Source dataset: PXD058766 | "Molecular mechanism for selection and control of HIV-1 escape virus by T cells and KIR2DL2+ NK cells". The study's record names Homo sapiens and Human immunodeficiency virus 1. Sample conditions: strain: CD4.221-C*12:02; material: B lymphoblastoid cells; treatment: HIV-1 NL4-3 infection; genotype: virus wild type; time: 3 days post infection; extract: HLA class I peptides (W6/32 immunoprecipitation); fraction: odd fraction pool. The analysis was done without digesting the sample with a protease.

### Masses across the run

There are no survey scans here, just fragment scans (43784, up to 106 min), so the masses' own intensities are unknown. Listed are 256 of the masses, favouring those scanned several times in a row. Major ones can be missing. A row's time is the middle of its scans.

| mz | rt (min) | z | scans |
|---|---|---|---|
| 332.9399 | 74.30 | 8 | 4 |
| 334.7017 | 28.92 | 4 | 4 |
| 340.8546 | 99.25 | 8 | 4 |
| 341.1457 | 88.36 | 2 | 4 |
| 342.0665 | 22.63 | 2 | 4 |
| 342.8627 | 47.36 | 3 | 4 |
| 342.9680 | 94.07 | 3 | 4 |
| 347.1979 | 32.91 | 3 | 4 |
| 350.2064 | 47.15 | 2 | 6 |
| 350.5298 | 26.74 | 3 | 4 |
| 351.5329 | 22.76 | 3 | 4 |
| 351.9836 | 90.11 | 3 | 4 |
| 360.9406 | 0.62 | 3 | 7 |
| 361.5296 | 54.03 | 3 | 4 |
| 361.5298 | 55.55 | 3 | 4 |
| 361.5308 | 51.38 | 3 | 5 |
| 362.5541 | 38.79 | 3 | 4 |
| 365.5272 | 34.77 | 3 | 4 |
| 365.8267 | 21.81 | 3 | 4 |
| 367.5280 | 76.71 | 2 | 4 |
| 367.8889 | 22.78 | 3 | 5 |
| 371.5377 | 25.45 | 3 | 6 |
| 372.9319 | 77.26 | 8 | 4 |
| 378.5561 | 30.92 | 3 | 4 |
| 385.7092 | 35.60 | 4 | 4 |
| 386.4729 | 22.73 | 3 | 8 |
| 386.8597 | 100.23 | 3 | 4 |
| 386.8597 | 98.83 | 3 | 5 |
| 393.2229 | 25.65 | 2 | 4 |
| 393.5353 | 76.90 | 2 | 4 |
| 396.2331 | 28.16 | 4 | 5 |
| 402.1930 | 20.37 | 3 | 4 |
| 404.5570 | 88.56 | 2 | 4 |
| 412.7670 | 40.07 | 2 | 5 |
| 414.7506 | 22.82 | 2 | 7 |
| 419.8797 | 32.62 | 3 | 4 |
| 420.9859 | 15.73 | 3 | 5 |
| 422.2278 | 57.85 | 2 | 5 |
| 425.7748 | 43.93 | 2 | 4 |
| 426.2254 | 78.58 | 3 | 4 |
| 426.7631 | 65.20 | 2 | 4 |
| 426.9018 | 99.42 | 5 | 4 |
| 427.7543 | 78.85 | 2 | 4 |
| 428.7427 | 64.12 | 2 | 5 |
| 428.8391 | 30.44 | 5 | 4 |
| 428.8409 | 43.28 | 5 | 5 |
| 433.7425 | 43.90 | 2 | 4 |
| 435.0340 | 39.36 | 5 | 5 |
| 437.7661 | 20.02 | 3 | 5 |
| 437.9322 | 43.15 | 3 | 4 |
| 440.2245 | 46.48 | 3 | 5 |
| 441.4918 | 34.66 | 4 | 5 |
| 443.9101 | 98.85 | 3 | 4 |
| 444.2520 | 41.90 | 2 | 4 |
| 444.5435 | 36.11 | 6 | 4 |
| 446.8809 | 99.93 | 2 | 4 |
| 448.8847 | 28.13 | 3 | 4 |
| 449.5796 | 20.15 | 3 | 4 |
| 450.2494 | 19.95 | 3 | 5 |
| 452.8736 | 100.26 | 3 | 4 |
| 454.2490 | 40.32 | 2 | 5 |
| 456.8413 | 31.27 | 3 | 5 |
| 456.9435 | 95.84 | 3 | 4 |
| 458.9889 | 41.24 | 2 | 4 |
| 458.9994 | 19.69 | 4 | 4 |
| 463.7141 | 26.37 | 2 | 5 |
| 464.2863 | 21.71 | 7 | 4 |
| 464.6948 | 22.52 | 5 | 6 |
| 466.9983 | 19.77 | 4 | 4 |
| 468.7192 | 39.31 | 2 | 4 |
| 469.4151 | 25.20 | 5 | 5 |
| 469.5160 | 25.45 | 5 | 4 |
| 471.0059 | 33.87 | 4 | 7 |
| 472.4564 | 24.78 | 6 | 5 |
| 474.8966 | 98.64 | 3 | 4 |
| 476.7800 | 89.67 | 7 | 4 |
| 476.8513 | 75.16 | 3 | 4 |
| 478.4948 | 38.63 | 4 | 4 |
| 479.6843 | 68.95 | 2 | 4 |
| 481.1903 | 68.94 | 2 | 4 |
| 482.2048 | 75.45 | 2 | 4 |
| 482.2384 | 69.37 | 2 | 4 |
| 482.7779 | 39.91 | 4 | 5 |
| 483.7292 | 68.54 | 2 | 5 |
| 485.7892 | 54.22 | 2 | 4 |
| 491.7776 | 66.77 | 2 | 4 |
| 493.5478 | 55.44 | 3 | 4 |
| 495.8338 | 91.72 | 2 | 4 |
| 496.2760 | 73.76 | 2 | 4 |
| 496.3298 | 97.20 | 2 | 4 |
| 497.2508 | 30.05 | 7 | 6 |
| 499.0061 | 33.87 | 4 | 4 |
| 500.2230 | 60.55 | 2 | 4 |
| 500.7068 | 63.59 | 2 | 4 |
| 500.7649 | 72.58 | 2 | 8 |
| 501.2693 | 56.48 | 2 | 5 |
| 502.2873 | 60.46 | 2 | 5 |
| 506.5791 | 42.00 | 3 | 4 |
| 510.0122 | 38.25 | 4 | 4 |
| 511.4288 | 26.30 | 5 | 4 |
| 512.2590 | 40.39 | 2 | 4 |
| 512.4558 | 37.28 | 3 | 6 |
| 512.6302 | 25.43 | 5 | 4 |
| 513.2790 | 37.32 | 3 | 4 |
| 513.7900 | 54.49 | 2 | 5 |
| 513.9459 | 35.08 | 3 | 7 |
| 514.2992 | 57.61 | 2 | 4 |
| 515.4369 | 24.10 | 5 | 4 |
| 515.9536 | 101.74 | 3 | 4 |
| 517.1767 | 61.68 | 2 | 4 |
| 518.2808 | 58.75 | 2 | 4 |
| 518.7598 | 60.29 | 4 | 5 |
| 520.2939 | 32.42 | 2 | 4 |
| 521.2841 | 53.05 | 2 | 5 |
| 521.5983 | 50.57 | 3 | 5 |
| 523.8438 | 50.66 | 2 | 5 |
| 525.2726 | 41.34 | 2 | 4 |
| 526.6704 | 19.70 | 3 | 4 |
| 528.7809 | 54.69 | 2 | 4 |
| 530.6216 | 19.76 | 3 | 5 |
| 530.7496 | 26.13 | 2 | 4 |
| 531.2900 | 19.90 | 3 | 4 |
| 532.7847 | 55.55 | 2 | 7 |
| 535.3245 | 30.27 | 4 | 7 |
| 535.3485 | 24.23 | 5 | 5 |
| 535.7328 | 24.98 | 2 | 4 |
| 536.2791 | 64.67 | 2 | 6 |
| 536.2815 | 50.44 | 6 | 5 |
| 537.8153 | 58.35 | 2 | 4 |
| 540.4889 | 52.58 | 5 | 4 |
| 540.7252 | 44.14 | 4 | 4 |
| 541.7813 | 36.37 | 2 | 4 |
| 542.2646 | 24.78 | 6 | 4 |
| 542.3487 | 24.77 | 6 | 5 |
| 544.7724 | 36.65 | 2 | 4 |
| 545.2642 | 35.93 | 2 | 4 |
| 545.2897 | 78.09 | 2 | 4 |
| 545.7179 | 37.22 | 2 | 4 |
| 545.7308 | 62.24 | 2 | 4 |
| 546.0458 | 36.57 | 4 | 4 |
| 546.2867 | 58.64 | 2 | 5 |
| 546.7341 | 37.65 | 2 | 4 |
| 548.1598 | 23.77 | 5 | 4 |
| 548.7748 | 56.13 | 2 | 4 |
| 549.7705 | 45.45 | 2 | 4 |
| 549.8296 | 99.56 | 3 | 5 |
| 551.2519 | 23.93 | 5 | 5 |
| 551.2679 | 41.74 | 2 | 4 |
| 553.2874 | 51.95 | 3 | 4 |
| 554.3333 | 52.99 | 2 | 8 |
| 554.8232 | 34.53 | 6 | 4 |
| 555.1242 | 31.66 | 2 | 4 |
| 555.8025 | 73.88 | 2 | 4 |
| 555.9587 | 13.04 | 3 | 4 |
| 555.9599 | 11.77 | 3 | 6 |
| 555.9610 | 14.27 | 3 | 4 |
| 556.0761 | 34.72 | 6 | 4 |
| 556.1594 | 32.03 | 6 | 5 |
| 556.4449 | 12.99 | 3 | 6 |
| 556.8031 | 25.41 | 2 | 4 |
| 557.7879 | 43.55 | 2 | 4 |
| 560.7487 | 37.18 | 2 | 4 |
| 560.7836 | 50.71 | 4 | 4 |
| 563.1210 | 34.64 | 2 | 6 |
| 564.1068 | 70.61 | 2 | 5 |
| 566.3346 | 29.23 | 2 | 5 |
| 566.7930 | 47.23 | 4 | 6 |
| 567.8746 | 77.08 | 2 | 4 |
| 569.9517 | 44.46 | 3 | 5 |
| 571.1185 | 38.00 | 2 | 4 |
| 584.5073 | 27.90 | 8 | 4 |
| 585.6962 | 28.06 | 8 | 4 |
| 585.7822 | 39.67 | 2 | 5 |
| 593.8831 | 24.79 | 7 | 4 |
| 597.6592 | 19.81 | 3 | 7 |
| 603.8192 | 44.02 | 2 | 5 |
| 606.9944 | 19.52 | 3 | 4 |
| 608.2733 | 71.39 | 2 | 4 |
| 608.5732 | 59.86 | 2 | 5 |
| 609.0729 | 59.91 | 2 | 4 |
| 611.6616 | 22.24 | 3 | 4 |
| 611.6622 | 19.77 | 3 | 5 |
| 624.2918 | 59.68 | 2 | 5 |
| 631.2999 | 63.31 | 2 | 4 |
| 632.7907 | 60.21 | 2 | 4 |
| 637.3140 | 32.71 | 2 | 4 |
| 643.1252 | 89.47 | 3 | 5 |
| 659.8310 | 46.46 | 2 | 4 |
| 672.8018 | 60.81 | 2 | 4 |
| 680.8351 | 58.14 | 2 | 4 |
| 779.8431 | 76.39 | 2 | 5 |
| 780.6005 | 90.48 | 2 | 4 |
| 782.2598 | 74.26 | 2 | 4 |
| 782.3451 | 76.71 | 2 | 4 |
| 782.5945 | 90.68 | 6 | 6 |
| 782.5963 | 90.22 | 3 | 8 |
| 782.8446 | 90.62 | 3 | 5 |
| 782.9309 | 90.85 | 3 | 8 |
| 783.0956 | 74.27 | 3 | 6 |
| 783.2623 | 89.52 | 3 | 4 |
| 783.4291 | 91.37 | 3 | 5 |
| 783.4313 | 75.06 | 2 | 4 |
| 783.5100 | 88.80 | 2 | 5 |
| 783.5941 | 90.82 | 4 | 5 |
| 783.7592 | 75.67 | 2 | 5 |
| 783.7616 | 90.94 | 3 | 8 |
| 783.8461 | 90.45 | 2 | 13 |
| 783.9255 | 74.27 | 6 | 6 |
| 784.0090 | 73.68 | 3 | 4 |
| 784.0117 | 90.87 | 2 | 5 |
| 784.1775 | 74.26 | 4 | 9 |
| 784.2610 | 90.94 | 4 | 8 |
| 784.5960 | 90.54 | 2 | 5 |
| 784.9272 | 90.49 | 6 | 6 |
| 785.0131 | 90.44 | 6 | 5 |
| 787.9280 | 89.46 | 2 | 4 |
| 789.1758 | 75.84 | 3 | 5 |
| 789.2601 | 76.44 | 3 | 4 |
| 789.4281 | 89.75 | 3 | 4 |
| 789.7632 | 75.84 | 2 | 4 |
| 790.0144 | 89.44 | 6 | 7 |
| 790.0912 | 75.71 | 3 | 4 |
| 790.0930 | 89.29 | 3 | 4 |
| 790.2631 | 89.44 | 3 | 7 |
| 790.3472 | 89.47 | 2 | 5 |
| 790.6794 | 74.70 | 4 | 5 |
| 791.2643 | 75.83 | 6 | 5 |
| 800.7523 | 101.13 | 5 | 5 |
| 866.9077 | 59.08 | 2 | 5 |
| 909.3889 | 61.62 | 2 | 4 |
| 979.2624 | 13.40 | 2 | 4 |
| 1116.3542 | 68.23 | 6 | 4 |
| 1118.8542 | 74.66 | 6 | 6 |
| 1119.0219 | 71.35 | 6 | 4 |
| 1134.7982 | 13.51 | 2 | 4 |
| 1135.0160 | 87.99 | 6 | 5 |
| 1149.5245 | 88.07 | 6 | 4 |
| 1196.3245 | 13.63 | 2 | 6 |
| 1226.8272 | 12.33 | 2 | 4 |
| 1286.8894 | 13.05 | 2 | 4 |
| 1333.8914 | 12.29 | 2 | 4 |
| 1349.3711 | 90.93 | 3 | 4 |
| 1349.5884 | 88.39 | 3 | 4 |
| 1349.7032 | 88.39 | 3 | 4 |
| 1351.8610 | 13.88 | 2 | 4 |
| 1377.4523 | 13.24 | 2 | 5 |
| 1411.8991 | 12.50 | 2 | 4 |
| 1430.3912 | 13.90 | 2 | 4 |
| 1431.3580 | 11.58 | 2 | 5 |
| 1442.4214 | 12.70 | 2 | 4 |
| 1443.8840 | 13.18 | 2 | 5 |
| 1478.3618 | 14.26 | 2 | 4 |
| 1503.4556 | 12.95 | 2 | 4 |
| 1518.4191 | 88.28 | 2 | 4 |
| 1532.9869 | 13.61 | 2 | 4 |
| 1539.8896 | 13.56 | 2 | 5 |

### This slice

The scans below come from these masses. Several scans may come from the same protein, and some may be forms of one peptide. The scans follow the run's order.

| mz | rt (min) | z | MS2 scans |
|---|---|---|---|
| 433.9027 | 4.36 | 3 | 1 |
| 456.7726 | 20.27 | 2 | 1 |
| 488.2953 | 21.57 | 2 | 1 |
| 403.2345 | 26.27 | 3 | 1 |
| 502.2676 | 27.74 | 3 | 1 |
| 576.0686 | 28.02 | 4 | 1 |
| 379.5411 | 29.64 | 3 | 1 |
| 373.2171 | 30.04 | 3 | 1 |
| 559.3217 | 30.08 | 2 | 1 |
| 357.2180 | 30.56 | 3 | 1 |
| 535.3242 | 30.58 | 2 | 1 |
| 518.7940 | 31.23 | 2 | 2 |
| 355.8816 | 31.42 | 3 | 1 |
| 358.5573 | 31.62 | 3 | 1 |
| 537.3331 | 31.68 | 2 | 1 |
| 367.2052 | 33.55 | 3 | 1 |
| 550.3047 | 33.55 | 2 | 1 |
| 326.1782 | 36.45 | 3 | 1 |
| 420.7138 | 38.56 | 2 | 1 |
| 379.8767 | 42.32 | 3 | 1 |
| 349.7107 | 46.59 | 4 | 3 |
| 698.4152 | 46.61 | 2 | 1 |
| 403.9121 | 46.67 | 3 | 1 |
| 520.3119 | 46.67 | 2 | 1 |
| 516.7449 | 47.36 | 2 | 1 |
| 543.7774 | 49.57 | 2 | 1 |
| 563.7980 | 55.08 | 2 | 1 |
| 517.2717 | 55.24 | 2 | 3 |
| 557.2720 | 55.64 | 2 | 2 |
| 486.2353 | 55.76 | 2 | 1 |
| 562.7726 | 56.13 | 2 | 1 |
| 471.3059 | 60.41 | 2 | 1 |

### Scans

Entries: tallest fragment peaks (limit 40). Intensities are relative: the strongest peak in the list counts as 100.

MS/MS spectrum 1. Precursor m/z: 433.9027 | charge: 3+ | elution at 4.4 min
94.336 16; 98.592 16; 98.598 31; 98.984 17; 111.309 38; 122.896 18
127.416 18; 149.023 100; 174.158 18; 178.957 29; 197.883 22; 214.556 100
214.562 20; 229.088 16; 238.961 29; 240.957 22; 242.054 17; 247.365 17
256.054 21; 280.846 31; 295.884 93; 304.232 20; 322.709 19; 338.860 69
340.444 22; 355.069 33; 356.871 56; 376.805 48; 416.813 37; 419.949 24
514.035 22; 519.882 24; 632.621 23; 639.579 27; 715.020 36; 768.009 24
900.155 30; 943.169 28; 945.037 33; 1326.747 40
Peptide: unknown

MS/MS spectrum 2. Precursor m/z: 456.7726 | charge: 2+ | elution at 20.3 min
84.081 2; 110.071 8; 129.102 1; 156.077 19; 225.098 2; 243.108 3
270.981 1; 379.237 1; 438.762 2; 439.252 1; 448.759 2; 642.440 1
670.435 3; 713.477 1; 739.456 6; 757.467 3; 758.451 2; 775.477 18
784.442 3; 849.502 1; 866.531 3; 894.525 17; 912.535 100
Peptide: KGRKSLSH - 80% or KGRTKVSH - 10%
Another sequence also explains some of the peaks.
Protein: Large ribosomal subunit protein bL34m (MRPL34, Q9BQ48), if the peptide is right
Explained peaks (top candidate):
912.535,p
156.077,y1
110.071,H immonium
739.456,b7-H2O
243.108,y2
757.467,b7
670.435,b6
784.442,y7
225.098,y2-H2O
84.081,K-NH3 immonium
379.237,b7(2+)
642.440,a6

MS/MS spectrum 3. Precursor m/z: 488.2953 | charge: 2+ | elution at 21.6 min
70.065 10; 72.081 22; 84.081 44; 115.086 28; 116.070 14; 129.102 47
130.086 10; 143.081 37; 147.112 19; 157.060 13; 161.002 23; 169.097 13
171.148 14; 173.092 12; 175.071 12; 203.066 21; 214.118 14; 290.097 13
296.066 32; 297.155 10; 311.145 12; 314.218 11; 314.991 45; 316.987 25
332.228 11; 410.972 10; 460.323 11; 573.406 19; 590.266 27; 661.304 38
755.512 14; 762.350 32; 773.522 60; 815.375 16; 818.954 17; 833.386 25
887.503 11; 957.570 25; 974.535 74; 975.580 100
Peptide: SDSLIKGKK - 99%
Protein: Prohibitin-2 (PHB2, Q99623)
Explained peaks:
975.580,p
773.522,y7
129.102,y1-H2O
84.081,K-NH3 immonium
203.066,b2
147.112,y1
573.406,y5
755.512,y7-H2O
290.097,b3
175.071,a2
460.323,y4
314.218,y3-H2O
332.228,y3
130.086,y1-NH3

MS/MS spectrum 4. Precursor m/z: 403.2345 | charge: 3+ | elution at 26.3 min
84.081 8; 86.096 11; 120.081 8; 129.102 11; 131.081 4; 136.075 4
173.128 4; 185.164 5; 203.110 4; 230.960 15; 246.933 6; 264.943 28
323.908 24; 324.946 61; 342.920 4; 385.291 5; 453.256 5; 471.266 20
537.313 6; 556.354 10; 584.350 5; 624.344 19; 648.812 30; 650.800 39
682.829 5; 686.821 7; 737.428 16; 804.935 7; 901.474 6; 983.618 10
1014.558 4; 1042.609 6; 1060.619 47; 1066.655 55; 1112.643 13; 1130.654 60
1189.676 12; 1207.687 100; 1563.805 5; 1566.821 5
Peptide: RAKDLSKRSF - 90%
Protein: Protein PRRC2A (PRRC2A, P48634)
Explained peaks:
1207.687,p
471.266,b4
624.344,y5
737.428,y6
86.096,L/I immonium
556.354,a5
84.081,K-NH3 immonium
120.081,F immonium
537.313,y4
1042.609,b9
584.350,b5
453.256,b4-H2O

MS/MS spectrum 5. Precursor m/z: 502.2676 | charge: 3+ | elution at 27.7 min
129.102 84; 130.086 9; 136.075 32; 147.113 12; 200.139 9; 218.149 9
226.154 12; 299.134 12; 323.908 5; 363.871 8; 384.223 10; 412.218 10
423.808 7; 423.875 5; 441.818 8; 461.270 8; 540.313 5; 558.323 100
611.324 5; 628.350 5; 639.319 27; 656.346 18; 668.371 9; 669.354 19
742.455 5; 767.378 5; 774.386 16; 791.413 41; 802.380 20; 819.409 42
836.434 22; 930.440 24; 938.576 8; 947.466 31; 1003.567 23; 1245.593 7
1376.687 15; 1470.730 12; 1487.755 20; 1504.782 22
Peptide: KARGNEYQPSNIK - 99%
Protein: Large ribosomal subunit protein bL34m (MRPL34, Q9BQ48)
Explained peaks:
558.323,y5
129.102,y1-H2O
819.409,b7
791.413,a7
136.075,Y immonium
947.466,b8
639.319,b6-NH3
930.440,b8-NH3
1504.782,p
802.380,b7-NH3
669.354,y6-NH3
656.346,b6
1376.687,y12
147.113,y1
299.134,int(PSN)
412.218,int(PSNI)
200.139,b2
130.086,y1-NH3
668.371,y6-H2O
461.270,y4
1245.593,b11
628.350,a6
540.313,y5-H2O

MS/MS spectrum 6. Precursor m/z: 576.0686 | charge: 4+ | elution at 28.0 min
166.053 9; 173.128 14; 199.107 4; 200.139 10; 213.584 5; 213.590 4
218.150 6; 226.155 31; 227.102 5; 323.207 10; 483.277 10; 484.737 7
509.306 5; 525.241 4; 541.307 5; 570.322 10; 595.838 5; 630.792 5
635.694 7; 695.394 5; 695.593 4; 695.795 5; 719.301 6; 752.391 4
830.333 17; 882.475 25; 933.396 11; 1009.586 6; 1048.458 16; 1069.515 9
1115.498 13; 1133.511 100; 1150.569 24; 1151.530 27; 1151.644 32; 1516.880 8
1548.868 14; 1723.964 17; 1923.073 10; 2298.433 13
Peptide: none found

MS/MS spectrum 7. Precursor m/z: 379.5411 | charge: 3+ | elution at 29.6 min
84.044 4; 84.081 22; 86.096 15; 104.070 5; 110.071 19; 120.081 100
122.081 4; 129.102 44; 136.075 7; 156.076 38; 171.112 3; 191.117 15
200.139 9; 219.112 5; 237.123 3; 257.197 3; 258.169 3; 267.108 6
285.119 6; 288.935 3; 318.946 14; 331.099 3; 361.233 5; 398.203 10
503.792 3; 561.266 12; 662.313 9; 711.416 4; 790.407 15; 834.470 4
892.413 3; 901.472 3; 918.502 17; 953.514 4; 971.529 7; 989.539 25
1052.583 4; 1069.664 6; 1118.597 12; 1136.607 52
Peptide: FAKKTYLEH - 99%
Protein: Zinc finger protein 800 (ZNF800, Q2TB10)
Explained peaks:
120.081,F immonium
1136.607,p
156.076,y1
989.539,y8
84.081,K-NH3 immonium
110.071,H immonium
918.502,y7
790.407,y6
191.117,a2
86.096,L/I immonium
561.266,y4
398.203,y3
200.139,int(AK)
662.313,y5
136.075,Y immonium
971.529,y8-H2O
267.108,y2-H2O
285.119,y2
219.112,b2
84.044,E-H2O immonium
257.197,int(KK)
901.472,y7-NH3

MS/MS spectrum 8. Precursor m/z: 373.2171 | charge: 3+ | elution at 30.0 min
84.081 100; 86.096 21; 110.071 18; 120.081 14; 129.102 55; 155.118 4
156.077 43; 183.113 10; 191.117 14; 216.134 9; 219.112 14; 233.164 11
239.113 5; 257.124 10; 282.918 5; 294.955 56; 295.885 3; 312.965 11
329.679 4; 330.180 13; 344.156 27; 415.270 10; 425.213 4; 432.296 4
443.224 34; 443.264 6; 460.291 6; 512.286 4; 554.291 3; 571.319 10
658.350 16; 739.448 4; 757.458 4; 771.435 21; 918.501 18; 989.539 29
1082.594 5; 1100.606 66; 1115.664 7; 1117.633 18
Peptide: KAFISKVSTH - 99%
Protein: Protein ecdysoneless homolog (ECD, O95905)
Explained peaks:
84.081,K-NH3 immonium
156.077,y1
443.224,y4
989.539,y9
344.156,y3
771.435,y7
86.096,L/I immonium
110.071,H immonium
1117.633,p
918.501,y8
658.350,y6
120.081,F immonium
219.112,int(AF)
191.117,int(AF-CO)
330.180,b3-NH3
183.113,b2-NH3
257.124,y2
571.319,y5
216.134,int(SK)
460.291,b4
443.264,b4-NH3
239.113,y2-H2O
432.296,a4
329.679,y6(2+)
757.458,b7-NH3
425.213,y4-H2O
554.291,y5-NH3

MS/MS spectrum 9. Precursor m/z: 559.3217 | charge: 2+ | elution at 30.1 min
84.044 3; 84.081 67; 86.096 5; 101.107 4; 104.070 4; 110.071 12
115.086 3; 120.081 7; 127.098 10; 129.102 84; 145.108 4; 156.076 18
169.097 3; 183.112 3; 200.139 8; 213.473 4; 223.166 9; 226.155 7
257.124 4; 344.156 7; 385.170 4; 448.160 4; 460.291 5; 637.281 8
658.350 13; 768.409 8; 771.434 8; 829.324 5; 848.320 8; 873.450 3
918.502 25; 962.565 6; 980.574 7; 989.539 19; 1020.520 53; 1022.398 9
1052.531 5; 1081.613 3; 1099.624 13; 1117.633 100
The same neutral mass as scan 8, at another charge and at about the same time. Shared peaks include scan 8's b4, y1, y2, y3, y6, y7, y8 and y9.
Peptide: KAFISKVSTH - 99%
Protein: Protein ecdysoneless homolog (ECD, O95905)
Explained peaks:
1117.633,p
84.081,K-NH3 immonium
918.502,y8
989.539,y9
156.076,y1
658.350,y6
110.071,H immonium
771.434,y7
200.139,b2
344.156,y3
120.081,F immonium
962.565,b9
460.291,b4
86.096,L/I immonium
101.107,a1
257.124,y2
183.112,b2-NH3

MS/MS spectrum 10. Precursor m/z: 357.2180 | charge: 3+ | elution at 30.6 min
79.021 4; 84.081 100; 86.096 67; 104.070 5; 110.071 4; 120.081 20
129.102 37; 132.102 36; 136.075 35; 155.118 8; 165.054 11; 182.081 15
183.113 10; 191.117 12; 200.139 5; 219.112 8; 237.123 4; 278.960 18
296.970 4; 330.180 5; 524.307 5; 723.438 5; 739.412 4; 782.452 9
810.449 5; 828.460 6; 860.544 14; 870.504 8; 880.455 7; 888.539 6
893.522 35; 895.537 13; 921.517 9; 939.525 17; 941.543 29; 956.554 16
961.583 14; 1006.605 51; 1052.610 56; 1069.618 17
Peptide: KAFAKKTYL - 98%
Protein: Zinc finger protein 800 (ZNF800, Q2TB10)
Explained peaks:
84.081,K-NH3 immonium
86.096,L/I immonium
132.102,y1
136.075,Y immonium
941.543,y8
120.081,F immonium
183.113,b2-NH3
921.517,b8-NH3
870.504,y7
330.180,b3-NH3
524.307,y4
200.139,b2
723.438,y6

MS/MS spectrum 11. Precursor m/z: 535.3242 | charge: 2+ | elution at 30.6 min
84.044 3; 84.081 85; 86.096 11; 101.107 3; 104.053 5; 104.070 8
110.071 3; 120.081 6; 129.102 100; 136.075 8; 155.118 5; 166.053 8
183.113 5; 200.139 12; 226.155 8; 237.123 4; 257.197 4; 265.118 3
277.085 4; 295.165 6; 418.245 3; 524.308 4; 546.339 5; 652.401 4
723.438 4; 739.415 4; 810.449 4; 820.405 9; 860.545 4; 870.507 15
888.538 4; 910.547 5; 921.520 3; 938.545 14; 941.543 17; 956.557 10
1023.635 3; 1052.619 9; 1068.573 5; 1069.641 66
Same neutral mass as scan 10, in a different charge state and at about the same time. Recurring here: that scan's b2, y4, y6, y7 and y8.
Peptide: KAFAKKTYL - 99%
Protein: Zinc finger protein 800 (ZNF800, Q2TB10)
Explained peaks:
84.081,K-NH3 immonium
1069.641,p
941.543,y8
870.507,y7
938.545,b8
200.139,b2
86.096,L/I immonium
136.075,Y immonium
295.165,y2
120.081,F immonium
546.339,b5
183.113,b2-NH3
910.547,a8
524.308,y4
723.438,y6
652.401,y5
101.107,a1
921.520,b8-NH3
418.245,b4

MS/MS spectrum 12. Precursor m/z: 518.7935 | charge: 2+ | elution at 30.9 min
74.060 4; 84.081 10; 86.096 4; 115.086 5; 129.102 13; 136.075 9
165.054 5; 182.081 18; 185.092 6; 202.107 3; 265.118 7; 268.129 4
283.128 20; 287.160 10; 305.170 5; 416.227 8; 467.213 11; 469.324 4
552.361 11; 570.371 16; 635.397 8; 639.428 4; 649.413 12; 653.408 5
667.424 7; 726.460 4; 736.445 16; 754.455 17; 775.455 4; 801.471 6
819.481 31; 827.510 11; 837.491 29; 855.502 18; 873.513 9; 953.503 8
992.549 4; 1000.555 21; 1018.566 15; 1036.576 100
Peptide: RLKATPSTY - 99%
Protein: Protein PRRC2A (PRRC2A, P48634)
Explained peaks:
1036.576,p
837.491,b8-H2O
283.128,y2
182.081,y1
855.502,b8
754.455,b7
736.445,b7-H2O
570.371,b5
649.413,b6-H2O
827.510,a8
467.213,y4
552.361,b5-H2O
84.081,K-NH3 immonium
136.075,Y immonium
667.424,b6
265.118,y2-H2O
74.060,T immonium
726.460,a7
469.324,b4
639.428,a6
86.096,L/I immonium

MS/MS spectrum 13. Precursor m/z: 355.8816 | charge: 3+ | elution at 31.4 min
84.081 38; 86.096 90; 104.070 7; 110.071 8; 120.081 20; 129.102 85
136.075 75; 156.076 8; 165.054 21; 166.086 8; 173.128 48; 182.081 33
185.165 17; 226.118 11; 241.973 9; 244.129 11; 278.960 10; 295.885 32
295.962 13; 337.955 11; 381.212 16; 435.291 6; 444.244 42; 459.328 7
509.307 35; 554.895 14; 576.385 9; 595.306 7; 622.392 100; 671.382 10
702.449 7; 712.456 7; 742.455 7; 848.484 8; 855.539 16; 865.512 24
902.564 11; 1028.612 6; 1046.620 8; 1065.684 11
Peptide: SIKDIKKAY - 98%
Protein: DnaJ homolog subfamily B member 11 (DNAJB11, Q9UBS4)
Explained peaks:
622.392,y5
86.096,L/I immonium
136.075,Y immonium
173.128,a2
444.244,b4
84.081,K-NH3 immonium
509.307,y4
182.081,y1
865.512,y7
381.212,y3
244.129,int(KD)
848.484,y7-NH3

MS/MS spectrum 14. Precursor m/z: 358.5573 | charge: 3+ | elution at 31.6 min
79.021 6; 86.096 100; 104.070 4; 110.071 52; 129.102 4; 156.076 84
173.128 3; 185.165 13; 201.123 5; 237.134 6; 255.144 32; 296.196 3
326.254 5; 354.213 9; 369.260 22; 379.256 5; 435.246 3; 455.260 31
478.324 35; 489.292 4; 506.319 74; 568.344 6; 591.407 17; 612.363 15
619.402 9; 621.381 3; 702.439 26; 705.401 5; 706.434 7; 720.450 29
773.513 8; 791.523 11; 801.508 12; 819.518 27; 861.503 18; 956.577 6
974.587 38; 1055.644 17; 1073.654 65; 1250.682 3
Peptide: VIRHITVVH - 99%
Protein: Zinc finger protein 800 (ZNF800, Q2TB10)
Explained peaks:
86.096,L/I immonium
156.076,y1
506.319,b4
1073.654,p
110.071,H immonium
974.587,y8
478.324,a4
255.144,y2
455.260,y4
720.450,b6
819.518,b7
702.439,b6-H2O
369.260,b3
861.503,y7
591.407,a5
185.165,a2
801.508,b7-H2O
791.523,a7
354.213,y3
619.402,b5
237.134,y2-H2O
568.344,y5
956.577,y8-H2O
201.123,int(TV)
705.401,y6
489.292,b4-NH3
173.128,int(TV-CO)

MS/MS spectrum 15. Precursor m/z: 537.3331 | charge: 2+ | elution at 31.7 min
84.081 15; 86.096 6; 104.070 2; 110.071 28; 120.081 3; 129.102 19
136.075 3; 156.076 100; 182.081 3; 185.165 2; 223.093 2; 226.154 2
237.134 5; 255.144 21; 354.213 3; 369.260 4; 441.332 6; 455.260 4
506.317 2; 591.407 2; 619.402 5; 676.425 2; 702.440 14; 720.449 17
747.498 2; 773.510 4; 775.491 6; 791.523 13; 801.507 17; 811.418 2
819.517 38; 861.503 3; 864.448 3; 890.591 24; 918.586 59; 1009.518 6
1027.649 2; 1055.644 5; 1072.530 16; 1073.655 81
The same neutral mass as scan 14, at another charge and at about the same time. Recurring here: scan 14's b5, b6, b7, y1, y2, y3, y4 and y7.
Peptide: VIRHITVVH - 99%
Protein: Zinc finger protein 800 (ZNF800, Q2TB10)
Explained peaks:
156.076,y1
1073.655,p
918.586,b8
819.517,b7
110.071,H immonium
890.591,a8
255.144,y2
801.507,b7-H2O
720.449,b6
702.440,b6-H2O
791.523,a7
86.096,L/I immonium
619.402,b5
237.134,y2-H2O
455.260,y4
369.260,b3
354.213,y3
861.503,y7
506.317,b4
185.165,a2
591.407,a5

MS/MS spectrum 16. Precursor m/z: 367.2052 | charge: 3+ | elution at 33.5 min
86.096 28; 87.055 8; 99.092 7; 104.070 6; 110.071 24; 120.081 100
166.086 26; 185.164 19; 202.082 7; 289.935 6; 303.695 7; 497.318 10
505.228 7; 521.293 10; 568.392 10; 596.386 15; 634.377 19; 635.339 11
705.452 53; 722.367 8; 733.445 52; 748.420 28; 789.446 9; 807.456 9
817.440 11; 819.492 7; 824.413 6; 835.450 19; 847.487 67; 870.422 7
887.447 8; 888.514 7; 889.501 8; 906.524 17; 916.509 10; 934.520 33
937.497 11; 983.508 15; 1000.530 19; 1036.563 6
Peptide: VIRQVHNSF - 99%
Protein: Ubiquitin carboxyl-terminal hydrolase isozyme L5 (UCHL5, Q9Y5K5)
Explained peaks:
120.081,F immonium
847.487,b7
705.452,a6
733.445,b6
934.520,b8
86.096,L/I immonium
166.086,y1
110.071,H immonium
1000.530,y8
185.164,a2
906.524,a8
596.386,b5
983.508,y8-NH3
568.392,a5
497.318,b4
521.293,int(RQVH)
916.509,b8-H2O
887.447,y7
87.055,N immonium
202.082,int(NS)
819.492,a7
870.422,y7-NH3

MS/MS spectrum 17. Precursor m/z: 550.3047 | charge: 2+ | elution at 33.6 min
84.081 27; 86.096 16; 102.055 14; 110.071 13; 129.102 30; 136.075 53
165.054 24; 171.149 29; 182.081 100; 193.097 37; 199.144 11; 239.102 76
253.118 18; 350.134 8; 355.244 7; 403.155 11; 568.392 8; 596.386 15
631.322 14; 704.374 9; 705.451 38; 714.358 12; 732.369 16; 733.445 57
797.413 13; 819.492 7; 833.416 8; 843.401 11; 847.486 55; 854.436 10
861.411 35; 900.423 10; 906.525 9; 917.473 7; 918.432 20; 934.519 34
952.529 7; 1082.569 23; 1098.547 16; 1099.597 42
The same neutral mass as scan 16, in a different charge state and at about the same time. Shared peaks include scan 16's b5, b6, b7 and b8.
Peptide: VIRQVHNSF - 99%
Protein: Ubiquitin carboxyl-terminal hydrolase isozyme L5 (UCHL5, Q9Y5K5)
Explained peaks:
733.445,b6
847.486,b7
1099.597,p
705.451,a6
934.519,b8
253.118,y2
86.096,L/I immonium
596.386,b5
110.071,H immonium
906.525,a8
350.134,y3-NH3
568.392,a5
819.492,a7

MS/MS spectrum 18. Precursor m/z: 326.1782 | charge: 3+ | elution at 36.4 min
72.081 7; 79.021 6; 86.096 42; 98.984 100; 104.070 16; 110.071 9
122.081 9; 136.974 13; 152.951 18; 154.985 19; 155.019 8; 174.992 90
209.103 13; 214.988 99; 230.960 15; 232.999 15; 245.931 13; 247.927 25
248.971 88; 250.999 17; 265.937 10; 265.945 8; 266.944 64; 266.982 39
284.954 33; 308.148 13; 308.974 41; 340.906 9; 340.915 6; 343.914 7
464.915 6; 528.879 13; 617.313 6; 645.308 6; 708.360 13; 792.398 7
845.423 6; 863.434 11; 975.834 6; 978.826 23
Peptide: IAHELGHSL - 75%
Protein: Disintegrin and metalloproteinase domain-containing protein 15 (ADAM15, Q13444), if the peptide is right
Explained peaks:
86.096,L/I immonium
863.434,y8
110.071,H immonium
792.398,y7
845.423,b8

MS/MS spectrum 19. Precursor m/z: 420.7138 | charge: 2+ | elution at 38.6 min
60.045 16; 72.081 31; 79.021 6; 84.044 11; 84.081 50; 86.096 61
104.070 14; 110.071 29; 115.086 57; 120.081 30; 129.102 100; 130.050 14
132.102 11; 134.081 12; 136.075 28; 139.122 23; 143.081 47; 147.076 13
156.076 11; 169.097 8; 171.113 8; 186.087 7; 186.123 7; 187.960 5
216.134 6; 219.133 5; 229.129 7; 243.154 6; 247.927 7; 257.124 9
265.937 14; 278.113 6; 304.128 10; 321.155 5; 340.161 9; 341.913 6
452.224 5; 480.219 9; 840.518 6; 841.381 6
Peptide: not identified

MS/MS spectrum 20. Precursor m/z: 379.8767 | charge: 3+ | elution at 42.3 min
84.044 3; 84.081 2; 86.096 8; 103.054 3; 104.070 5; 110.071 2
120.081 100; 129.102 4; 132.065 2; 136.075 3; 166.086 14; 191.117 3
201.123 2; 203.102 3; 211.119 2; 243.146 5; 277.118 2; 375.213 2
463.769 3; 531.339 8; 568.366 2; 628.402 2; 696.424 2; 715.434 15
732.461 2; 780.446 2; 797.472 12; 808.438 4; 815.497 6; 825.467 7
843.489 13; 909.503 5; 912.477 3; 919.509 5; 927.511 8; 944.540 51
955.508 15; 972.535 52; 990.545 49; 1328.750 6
Peptide: FARALRQEF - 99%
Protein: Mitochondrial import inner membrane translocase subunit TIM16 (PAM16, Q9Y3D7)
Explained peaks:
120.081,F immonium
972.535,b8
944.540,a8
990.545,y8
955.508,b8-NH3
715.434,b6
166.086,y1
843.489,b7
86.096,L/I immonium
815.497,a7
919.509,y7
191.117,a2
84.044,E-H2O immonium
277.118,y2-H2O
375.213,b3

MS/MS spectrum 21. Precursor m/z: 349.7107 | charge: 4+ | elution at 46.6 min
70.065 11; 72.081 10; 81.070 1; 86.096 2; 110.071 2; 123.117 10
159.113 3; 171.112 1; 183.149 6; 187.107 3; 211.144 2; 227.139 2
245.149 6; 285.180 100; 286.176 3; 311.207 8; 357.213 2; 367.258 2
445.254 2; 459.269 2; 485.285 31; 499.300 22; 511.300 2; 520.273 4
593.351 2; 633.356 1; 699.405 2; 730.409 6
Peptide: SVVAVPLPLHRAH - 99%
Protein: Alpha-2-HS-glycoprotein (AHSG, P12763, Bos taurus), a common contaminant
Explained peaks:
70.065,P immonium
72.081,V immonium
730.409,y6
520.273,y4
286.176,b3
159.113,a2
187.107,b2
86.096,L/I immonium
357.213,b4
110.071,H immonium
633.356,y5

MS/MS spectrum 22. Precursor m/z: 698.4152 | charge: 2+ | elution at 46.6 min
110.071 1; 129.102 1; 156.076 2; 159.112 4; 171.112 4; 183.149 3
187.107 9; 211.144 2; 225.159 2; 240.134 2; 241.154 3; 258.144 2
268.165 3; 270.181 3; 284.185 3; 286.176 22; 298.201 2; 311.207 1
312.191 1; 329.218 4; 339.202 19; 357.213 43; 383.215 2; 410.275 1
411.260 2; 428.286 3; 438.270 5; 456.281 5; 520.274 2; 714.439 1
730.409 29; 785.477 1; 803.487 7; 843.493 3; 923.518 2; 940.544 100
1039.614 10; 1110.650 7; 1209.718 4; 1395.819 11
Same neutral mass as scan 21, at another charge and at about the same time. The peaks in common include scan 21's b2, b3, b4, y4 and y6.
Peptide: SVVAVPLPLHRAH - 99%
Protein: Alpha-2-HS-glycoprotein (AHSG, P12763, Bos taurus), a common contaminant
Explained peaks:
940.544,y8
357.213,b4
730.409,y6
286.176,b3
339.202,b4-H2O
1395.819,p
1039.614,y9
187.107,b2
1110.650,y10
438.270,b5-H2O
456.281,b5
329.218,a4
1209.718,y11
159.112,a2
171.112,int(VA)
428.286,a5
268.165,b3-H2O
843.493,y7
270.181,int(VVA)
183.149,int(PL-CO)
211.144,int(PL)
383.215,y3
156.076,y1
923.518,y8-NH3
520.274,y4
714.439,int(PLPLHR)
110.071,H immonium

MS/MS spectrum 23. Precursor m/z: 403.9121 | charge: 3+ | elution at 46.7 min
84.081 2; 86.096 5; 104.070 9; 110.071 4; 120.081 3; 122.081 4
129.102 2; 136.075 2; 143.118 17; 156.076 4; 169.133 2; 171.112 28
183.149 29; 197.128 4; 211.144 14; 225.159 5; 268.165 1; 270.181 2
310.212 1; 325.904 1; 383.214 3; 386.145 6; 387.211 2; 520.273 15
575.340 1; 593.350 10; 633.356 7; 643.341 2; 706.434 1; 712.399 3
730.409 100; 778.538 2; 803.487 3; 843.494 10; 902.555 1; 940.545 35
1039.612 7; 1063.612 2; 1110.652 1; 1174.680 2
Against scan 21, the neutral mass is about 186.10 Da lighter. Shared peaks include that scan's y4, y5 and y6. Moved by the same mass: that scan's b4 to 171.112 (b2 here).
Peptide: VAVPLPLHRAH - 99%
Protein: Alpha-2-HS-glycoprotein (AHSG, P12763, Bos taurus), a common contaminant
Explained peaks:
730.409,y6
940.545,y8
183.149,int(PL-CO)
171.112,b2
143.118,a2
520.273,y4
211.144,int(PL)
843.494,y7
1039.612,y9
633.356,y5
86.096,L/I immonium
197.128,int(VP)
110.071,H immonium
156.076,y1
383.214,y3
270.181,b3
169.133,int(VP-CO)
575.340,int(PLHRA)
268.165,int(AVP)
1110.652,y10
310.212,int(VPL)

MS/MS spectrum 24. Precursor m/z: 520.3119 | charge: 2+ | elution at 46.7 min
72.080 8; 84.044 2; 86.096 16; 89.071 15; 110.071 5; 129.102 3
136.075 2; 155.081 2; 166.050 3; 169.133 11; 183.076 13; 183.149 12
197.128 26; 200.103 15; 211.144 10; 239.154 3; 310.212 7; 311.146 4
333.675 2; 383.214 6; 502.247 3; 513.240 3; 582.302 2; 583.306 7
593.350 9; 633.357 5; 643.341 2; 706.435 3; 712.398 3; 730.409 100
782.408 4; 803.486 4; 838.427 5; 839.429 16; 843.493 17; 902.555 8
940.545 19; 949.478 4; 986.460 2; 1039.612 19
Relative to scan 23, the neutral mass is about 170.11 Da lighter. Recurring here: scan 23's y3, y5, y6, y7 and y8.
Peptide: VPLPLHRAH - 99%
Protein: Alpha-2-HS-glycoprotein (AHSG, P12763, Bos taurus), a common contaminant
Explained peaks:
730.409,y6
197.128,b2
940.545,y8
1039.612,p
843.493,y7
86.096,L/I immonium
183.149,int(PL-CO)
169.133,a2
211.144,int(PL)
72.080,V immonium
310.212,b3
383.214,y3
110.071,H immonium
633.357,y5

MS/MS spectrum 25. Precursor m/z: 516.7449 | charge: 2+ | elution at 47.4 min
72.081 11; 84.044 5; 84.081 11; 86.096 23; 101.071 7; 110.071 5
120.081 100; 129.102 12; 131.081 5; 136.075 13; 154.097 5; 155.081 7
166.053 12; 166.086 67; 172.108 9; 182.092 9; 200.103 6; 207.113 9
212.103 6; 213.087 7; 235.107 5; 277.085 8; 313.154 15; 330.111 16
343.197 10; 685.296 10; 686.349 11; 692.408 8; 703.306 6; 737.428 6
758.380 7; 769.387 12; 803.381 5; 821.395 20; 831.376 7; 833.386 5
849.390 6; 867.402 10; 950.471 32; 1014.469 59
Peptide: QAM[Oxidation]GKTSFF - 99%
Protein: Cytokine-like nuclear factor N-PAC (GLYR1, Q49A26)
Explained peaks:
120.081,F immonium
166.086,y1
330.111,b3-NH3
313.154,y2
769.387,y7-CH4SO
84.081,K-NH3 immonium
686.349,y6
867.402,b8
182.092,b2-H2O
172.108,a2
207.113,int(SF-CO)
101.071,a1
200.103,b2
703.306,b7-NH3
849.390,b8-H2O
84.044,Q-NH3 immonium
235.107,int(SF)
833.386,y7

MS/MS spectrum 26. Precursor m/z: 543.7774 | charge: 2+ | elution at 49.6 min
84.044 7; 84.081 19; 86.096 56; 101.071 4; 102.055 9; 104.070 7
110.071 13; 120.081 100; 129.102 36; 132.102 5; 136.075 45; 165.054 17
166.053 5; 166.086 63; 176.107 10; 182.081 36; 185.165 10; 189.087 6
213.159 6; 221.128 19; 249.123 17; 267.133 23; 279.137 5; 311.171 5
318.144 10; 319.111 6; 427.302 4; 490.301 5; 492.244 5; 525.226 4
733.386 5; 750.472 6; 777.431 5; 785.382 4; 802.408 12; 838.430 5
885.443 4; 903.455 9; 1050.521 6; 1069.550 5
Peptide: FTKLNESTF - 99%
Protein: DNA-dependent protein kinase catalytic subunit (PRKDC, P78527)
Explained peaks:
120.081,F immonium
166.086,y1
86.096,L/I immonium
267.133,y2
84.081,K-NH3 immonium
221.128,a2
249.123,b2
802.408,b7-H2O
102.055,E immonium
903.455,b8-H2O
84.044,E-H2O immonium
189.087,int(ST)
838.430,y7
733.386,b6
490.301,b4

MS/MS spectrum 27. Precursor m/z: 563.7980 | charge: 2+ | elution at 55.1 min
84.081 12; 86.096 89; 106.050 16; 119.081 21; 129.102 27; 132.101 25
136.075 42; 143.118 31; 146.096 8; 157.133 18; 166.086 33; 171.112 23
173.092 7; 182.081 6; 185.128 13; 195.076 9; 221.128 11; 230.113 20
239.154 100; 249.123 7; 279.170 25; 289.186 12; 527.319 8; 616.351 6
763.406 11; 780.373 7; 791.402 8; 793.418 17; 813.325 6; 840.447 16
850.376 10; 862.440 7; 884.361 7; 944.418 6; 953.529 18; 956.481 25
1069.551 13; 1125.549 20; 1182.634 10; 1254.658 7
Peptide: VAYGVRESVF - 90%
Protein: Prohibitin-2 (PHB2, Q99623)
Explained peaks:
136.075,Y immonium
166.086,y1
143.118,a2
956.481,y8
171.112,b2
793.418,y7
862.440,b8

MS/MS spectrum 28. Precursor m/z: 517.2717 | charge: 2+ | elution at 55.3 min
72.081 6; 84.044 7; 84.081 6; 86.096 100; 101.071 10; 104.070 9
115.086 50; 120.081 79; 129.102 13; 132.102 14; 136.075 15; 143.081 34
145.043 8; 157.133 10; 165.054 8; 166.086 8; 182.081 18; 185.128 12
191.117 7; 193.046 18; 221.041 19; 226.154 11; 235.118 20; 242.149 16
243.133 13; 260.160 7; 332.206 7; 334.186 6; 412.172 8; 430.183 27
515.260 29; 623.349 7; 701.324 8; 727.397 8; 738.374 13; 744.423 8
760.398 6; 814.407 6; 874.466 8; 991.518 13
Peptide: KAITAGYFY - 60%
Protein: Pre-mRNA-splicing factor ATP-dependent RNA helicase DHX16 (DHX16, O60231), if the peptide is right
Explained peaks:
86.096,L/I immonium
120.081,F immonium
182.081,y1
136.075,Y immonium
84.081,K-NH3 immonium

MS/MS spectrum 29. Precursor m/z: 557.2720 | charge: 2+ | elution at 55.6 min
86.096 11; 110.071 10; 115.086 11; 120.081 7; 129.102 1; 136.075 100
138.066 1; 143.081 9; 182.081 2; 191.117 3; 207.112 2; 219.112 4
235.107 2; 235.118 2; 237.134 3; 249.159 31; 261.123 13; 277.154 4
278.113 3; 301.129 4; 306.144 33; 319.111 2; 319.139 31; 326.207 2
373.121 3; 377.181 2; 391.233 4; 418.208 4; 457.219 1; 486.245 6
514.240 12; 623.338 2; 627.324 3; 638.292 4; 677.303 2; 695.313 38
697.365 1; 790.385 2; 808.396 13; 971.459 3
Peptide: AAYIGGYVHY - 99%
Protein: Transmembrane protein 101 (TMEM101, Q96IK0)
Explained peaks:
136.075,Y immonium
695.313,y6
306.144,b3
319.139,y2
249.159,int(YI-CO)
808.396,y7
86.096,L/I immonium
115.086,a2
110.071,H immonium
143.081,b2
277.154,int(YI)
638.292,y5
418.208,y3
301.129,y2-H2O
971.459,y8
237.134,int(VH)
278.113,int(GGY)
235.107,int(AY)
207.112,int(AY-CO)
182.081,y1
377.181,int(GGYV)
457.219,int(GYVH)

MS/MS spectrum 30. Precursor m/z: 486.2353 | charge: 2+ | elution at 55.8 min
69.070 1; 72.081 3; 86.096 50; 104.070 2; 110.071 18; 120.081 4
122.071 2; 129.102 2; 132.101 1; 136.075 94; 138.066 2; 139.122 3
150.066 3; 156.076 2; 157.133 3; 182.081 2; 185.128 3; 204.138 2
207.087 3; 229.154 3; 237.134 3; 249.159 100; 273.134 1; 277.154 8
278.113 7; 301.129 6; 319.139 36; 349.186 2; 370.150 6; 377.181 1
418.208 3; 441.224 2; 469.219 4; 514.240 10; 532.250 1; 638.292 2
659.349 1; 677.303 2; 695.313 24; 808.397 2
Against scan 29, the neutral mass is about 142.07 Da lighter. Recurring here: that scan's y1, y2, y3, y5, y6 and y7.
Peptide: YIGGYVHY - 99%
Protein: Transmembrane protein 101 (TMEM101, Q96IK0)
Explained peaks:
249.159,a2
136.075,Y immonium
86.096,L/I immonium
319.139,y2
695.313,y6
110.071,H immonium
277.154,b2
278.113,int(GGY)
301.129,y2-H2O
418.208,y3
237.134,int(VH)
72.081,V immonium
808.397,y7
182.081,y1
638.292,y5
377.181,int(GGYV)

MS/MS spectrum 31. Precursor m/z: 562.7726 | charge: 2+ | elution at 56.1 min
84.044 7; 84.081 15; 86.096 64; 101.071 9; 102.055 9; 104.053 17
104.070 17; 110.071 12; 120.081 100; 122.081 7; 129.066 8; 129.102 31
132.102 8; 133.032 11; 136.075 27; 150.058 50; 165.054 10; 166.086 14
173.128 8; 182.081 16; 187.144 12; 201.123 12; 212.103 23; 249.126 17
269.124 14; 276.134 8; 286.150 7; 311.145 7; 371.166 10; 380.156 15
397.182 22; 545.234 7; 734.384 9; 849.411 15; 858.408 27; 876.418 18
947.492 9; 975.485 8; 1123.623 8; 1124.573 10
Peptide: AGFDERVTVM - 99%
Protein: DNA-dependent protein kinase catalytic subunit (PRKDC, P78527)
Explained peaks:
120.081,F immonium
150.058,y1
858.408,b8-H2O
876.418,b8
104.053,M immonium
249.126,y2
849.411,y7
201.123,int(VT)
101.071,a2
102.055,E immonium
734.384,y6
947.492,a9
276.134,b3
129.066,b2
975.485,b9
173.128,int(VT-CO)
286.150,int(ER)
84.044,E-H2O immonium

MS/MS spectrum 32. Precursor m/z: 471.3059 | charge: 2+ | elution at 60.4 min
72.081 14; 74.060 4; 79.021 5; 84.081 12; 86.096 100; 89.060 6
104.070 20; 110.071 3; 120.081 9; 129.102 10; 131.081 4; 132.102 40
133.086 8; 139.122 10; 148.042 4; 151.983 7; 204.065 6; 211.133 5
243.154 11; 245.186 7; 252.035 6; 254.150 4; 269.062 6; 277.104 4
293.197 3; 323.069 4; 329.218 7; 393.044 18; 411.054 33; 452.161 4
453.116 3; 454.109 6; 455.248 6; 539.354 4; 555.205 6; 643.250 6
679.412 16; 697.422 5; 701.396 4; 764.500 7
Peptide: KSIPIGTIL - 85%
Protein: Solute carrier family 12 member 6 (SLC12A6, Q9UHW9)
Explained peaks:
86.096,L/I immonium
132.102,y1
679.412,b7-H2O
84.081,K-NH3 immonium
329.218,b3
245.186,y2
697.422,b7
74.060,T immonium
539.354,b5

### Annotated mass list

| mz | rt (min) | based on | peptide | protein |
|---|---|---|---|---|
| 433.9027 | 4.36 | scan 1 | unlabelled | - |
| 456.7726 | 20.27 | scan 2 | KGRKSLSH (uncertain) | MRPL34, if the peptide is right |
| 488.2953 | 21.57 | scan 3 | SDSLIKGKK | PHB2 |
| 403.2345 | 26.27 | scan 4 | RAKDLSKRSF | PRRC2A |
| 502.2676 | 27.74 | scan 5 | KARGNEYQPSNIK | MRPL34 |
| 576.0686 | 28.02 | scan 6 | unlabelled | - |
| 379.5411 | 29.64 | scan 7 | FAKKTYLEH | ZNF800 |
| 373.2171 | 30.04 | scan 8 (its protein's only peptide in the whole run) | KAFISKVSTH | ECD (rests on one peptide) |
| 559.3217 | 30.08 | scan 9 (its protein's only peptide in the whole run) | KAFISKVSTH | ECD (rests on one peptide) |
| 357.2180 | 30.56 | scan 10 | KAFAKKTYL | ZNF800 |
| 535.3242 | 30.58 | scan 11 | KAFAKKTYL | ZNF800 |
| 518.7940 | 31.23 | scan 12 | RLKATPSTY | PRRC2A |
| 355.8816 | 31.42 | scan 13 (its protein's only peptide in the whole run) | SIKDIKKAY | DNAJB11 (rests on one peptide) |
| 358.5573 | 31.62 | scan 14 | VIRHITVVH | ZNF800 |
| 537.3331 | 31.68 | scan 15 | VIRHITVVH | ZNF800 |
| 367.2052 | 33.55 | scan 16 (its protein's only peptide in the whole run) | VIRQVHNSF | UCHL5 (rests on one peptide) |
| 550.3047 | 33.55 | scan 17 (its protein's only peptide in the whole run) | VIRQVHNSF | UCHL5 (rests on one peptide) |
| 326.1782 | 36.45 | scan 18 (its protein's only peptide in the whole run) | IAHELGHSL (uncertain) | ADAM15, if the peptide is right (rests on one peptide) |
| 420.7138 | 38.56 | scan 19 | unlabelled | - |
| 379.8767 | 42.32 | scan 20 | FARALRQEF | PAM16 |
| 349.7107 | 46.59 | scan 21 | SVVAVPLPLHRAH | AHSG of Bos taurus, a contaminant |
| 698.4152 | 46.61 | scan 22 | SVVAVPLPLHRAH | AHSG of Bos taurus, a contaminant |
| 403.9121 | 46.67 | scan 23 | VAVPLPLHRAH | AHSG of Bos taurus, a contaminant |
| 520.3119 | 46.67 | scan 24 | VPLPLHRAH | AHSG of Bos taurus, a contaminant |
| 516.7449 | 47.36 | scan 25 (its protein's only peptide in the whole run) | QAM[Oxidation]GKTSFF | GLYR1 (rests on one peptide) |
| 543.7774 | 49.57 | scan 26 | FTKLNESTF | PRKDC |
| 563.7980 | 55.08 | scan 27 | VAYGVRESVF | PHB2 |
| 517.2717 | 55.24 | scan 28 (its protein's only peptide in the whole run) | KAITAGYFY (uncertain) | DHX16, if the peptide is right (rests on one peptide) |
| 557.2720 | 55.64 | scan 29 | AAYIGGYVHY | TMEM101 |
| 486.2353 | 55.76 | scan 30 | YIGGYVHY | TMEM101 |
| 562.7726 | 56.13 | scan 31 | AGFDERVTVM | PRKDC |
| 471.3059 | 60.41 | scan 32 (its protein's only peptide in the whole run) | KSIPIGTIL | SLC12A6 (rests on one peptide) |

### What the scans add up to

- Scans 3 and 27: 2 peptides of Prohibitin-2 (PHB2, Q99623). These scans cover residues 32-41 and 291-299 of its 299 residues.
- Scans 4 and 12: 2 peptides of Protein PRRC2A (PRRC2A, P48634). These scans cover residues 1376-1385 and 2089-2097 of its 2157 residues.
- Scans 7, 10, 11, 14 and 15: 3 peptides of Zinc finger protein 800 (ZNF800, Q2TB10). These scans cover residues 534-542 and 625-635 of its 664 residues.
- Scans 21, 22, 23 and 24: 3 peptides of Alpha-2-HS-glycoprotein (AHSG, P12763, Bos taurus), a common contaminant. These scans cover residues 296-308 of its 359 residues.
- Scans 26 and 31: 2 peptides of DNA-dependent protein kinase catalytic subunit (PRKDC, P78527). These scans cover residues 1855-1863 and 3720-3729 of its 4128 residues.
- Scans 29 and 30: 2 peptides of Transmembrane protein 101 (TMEM101, Q96IK0). These scans cover residues 92-101 of its 257 residues.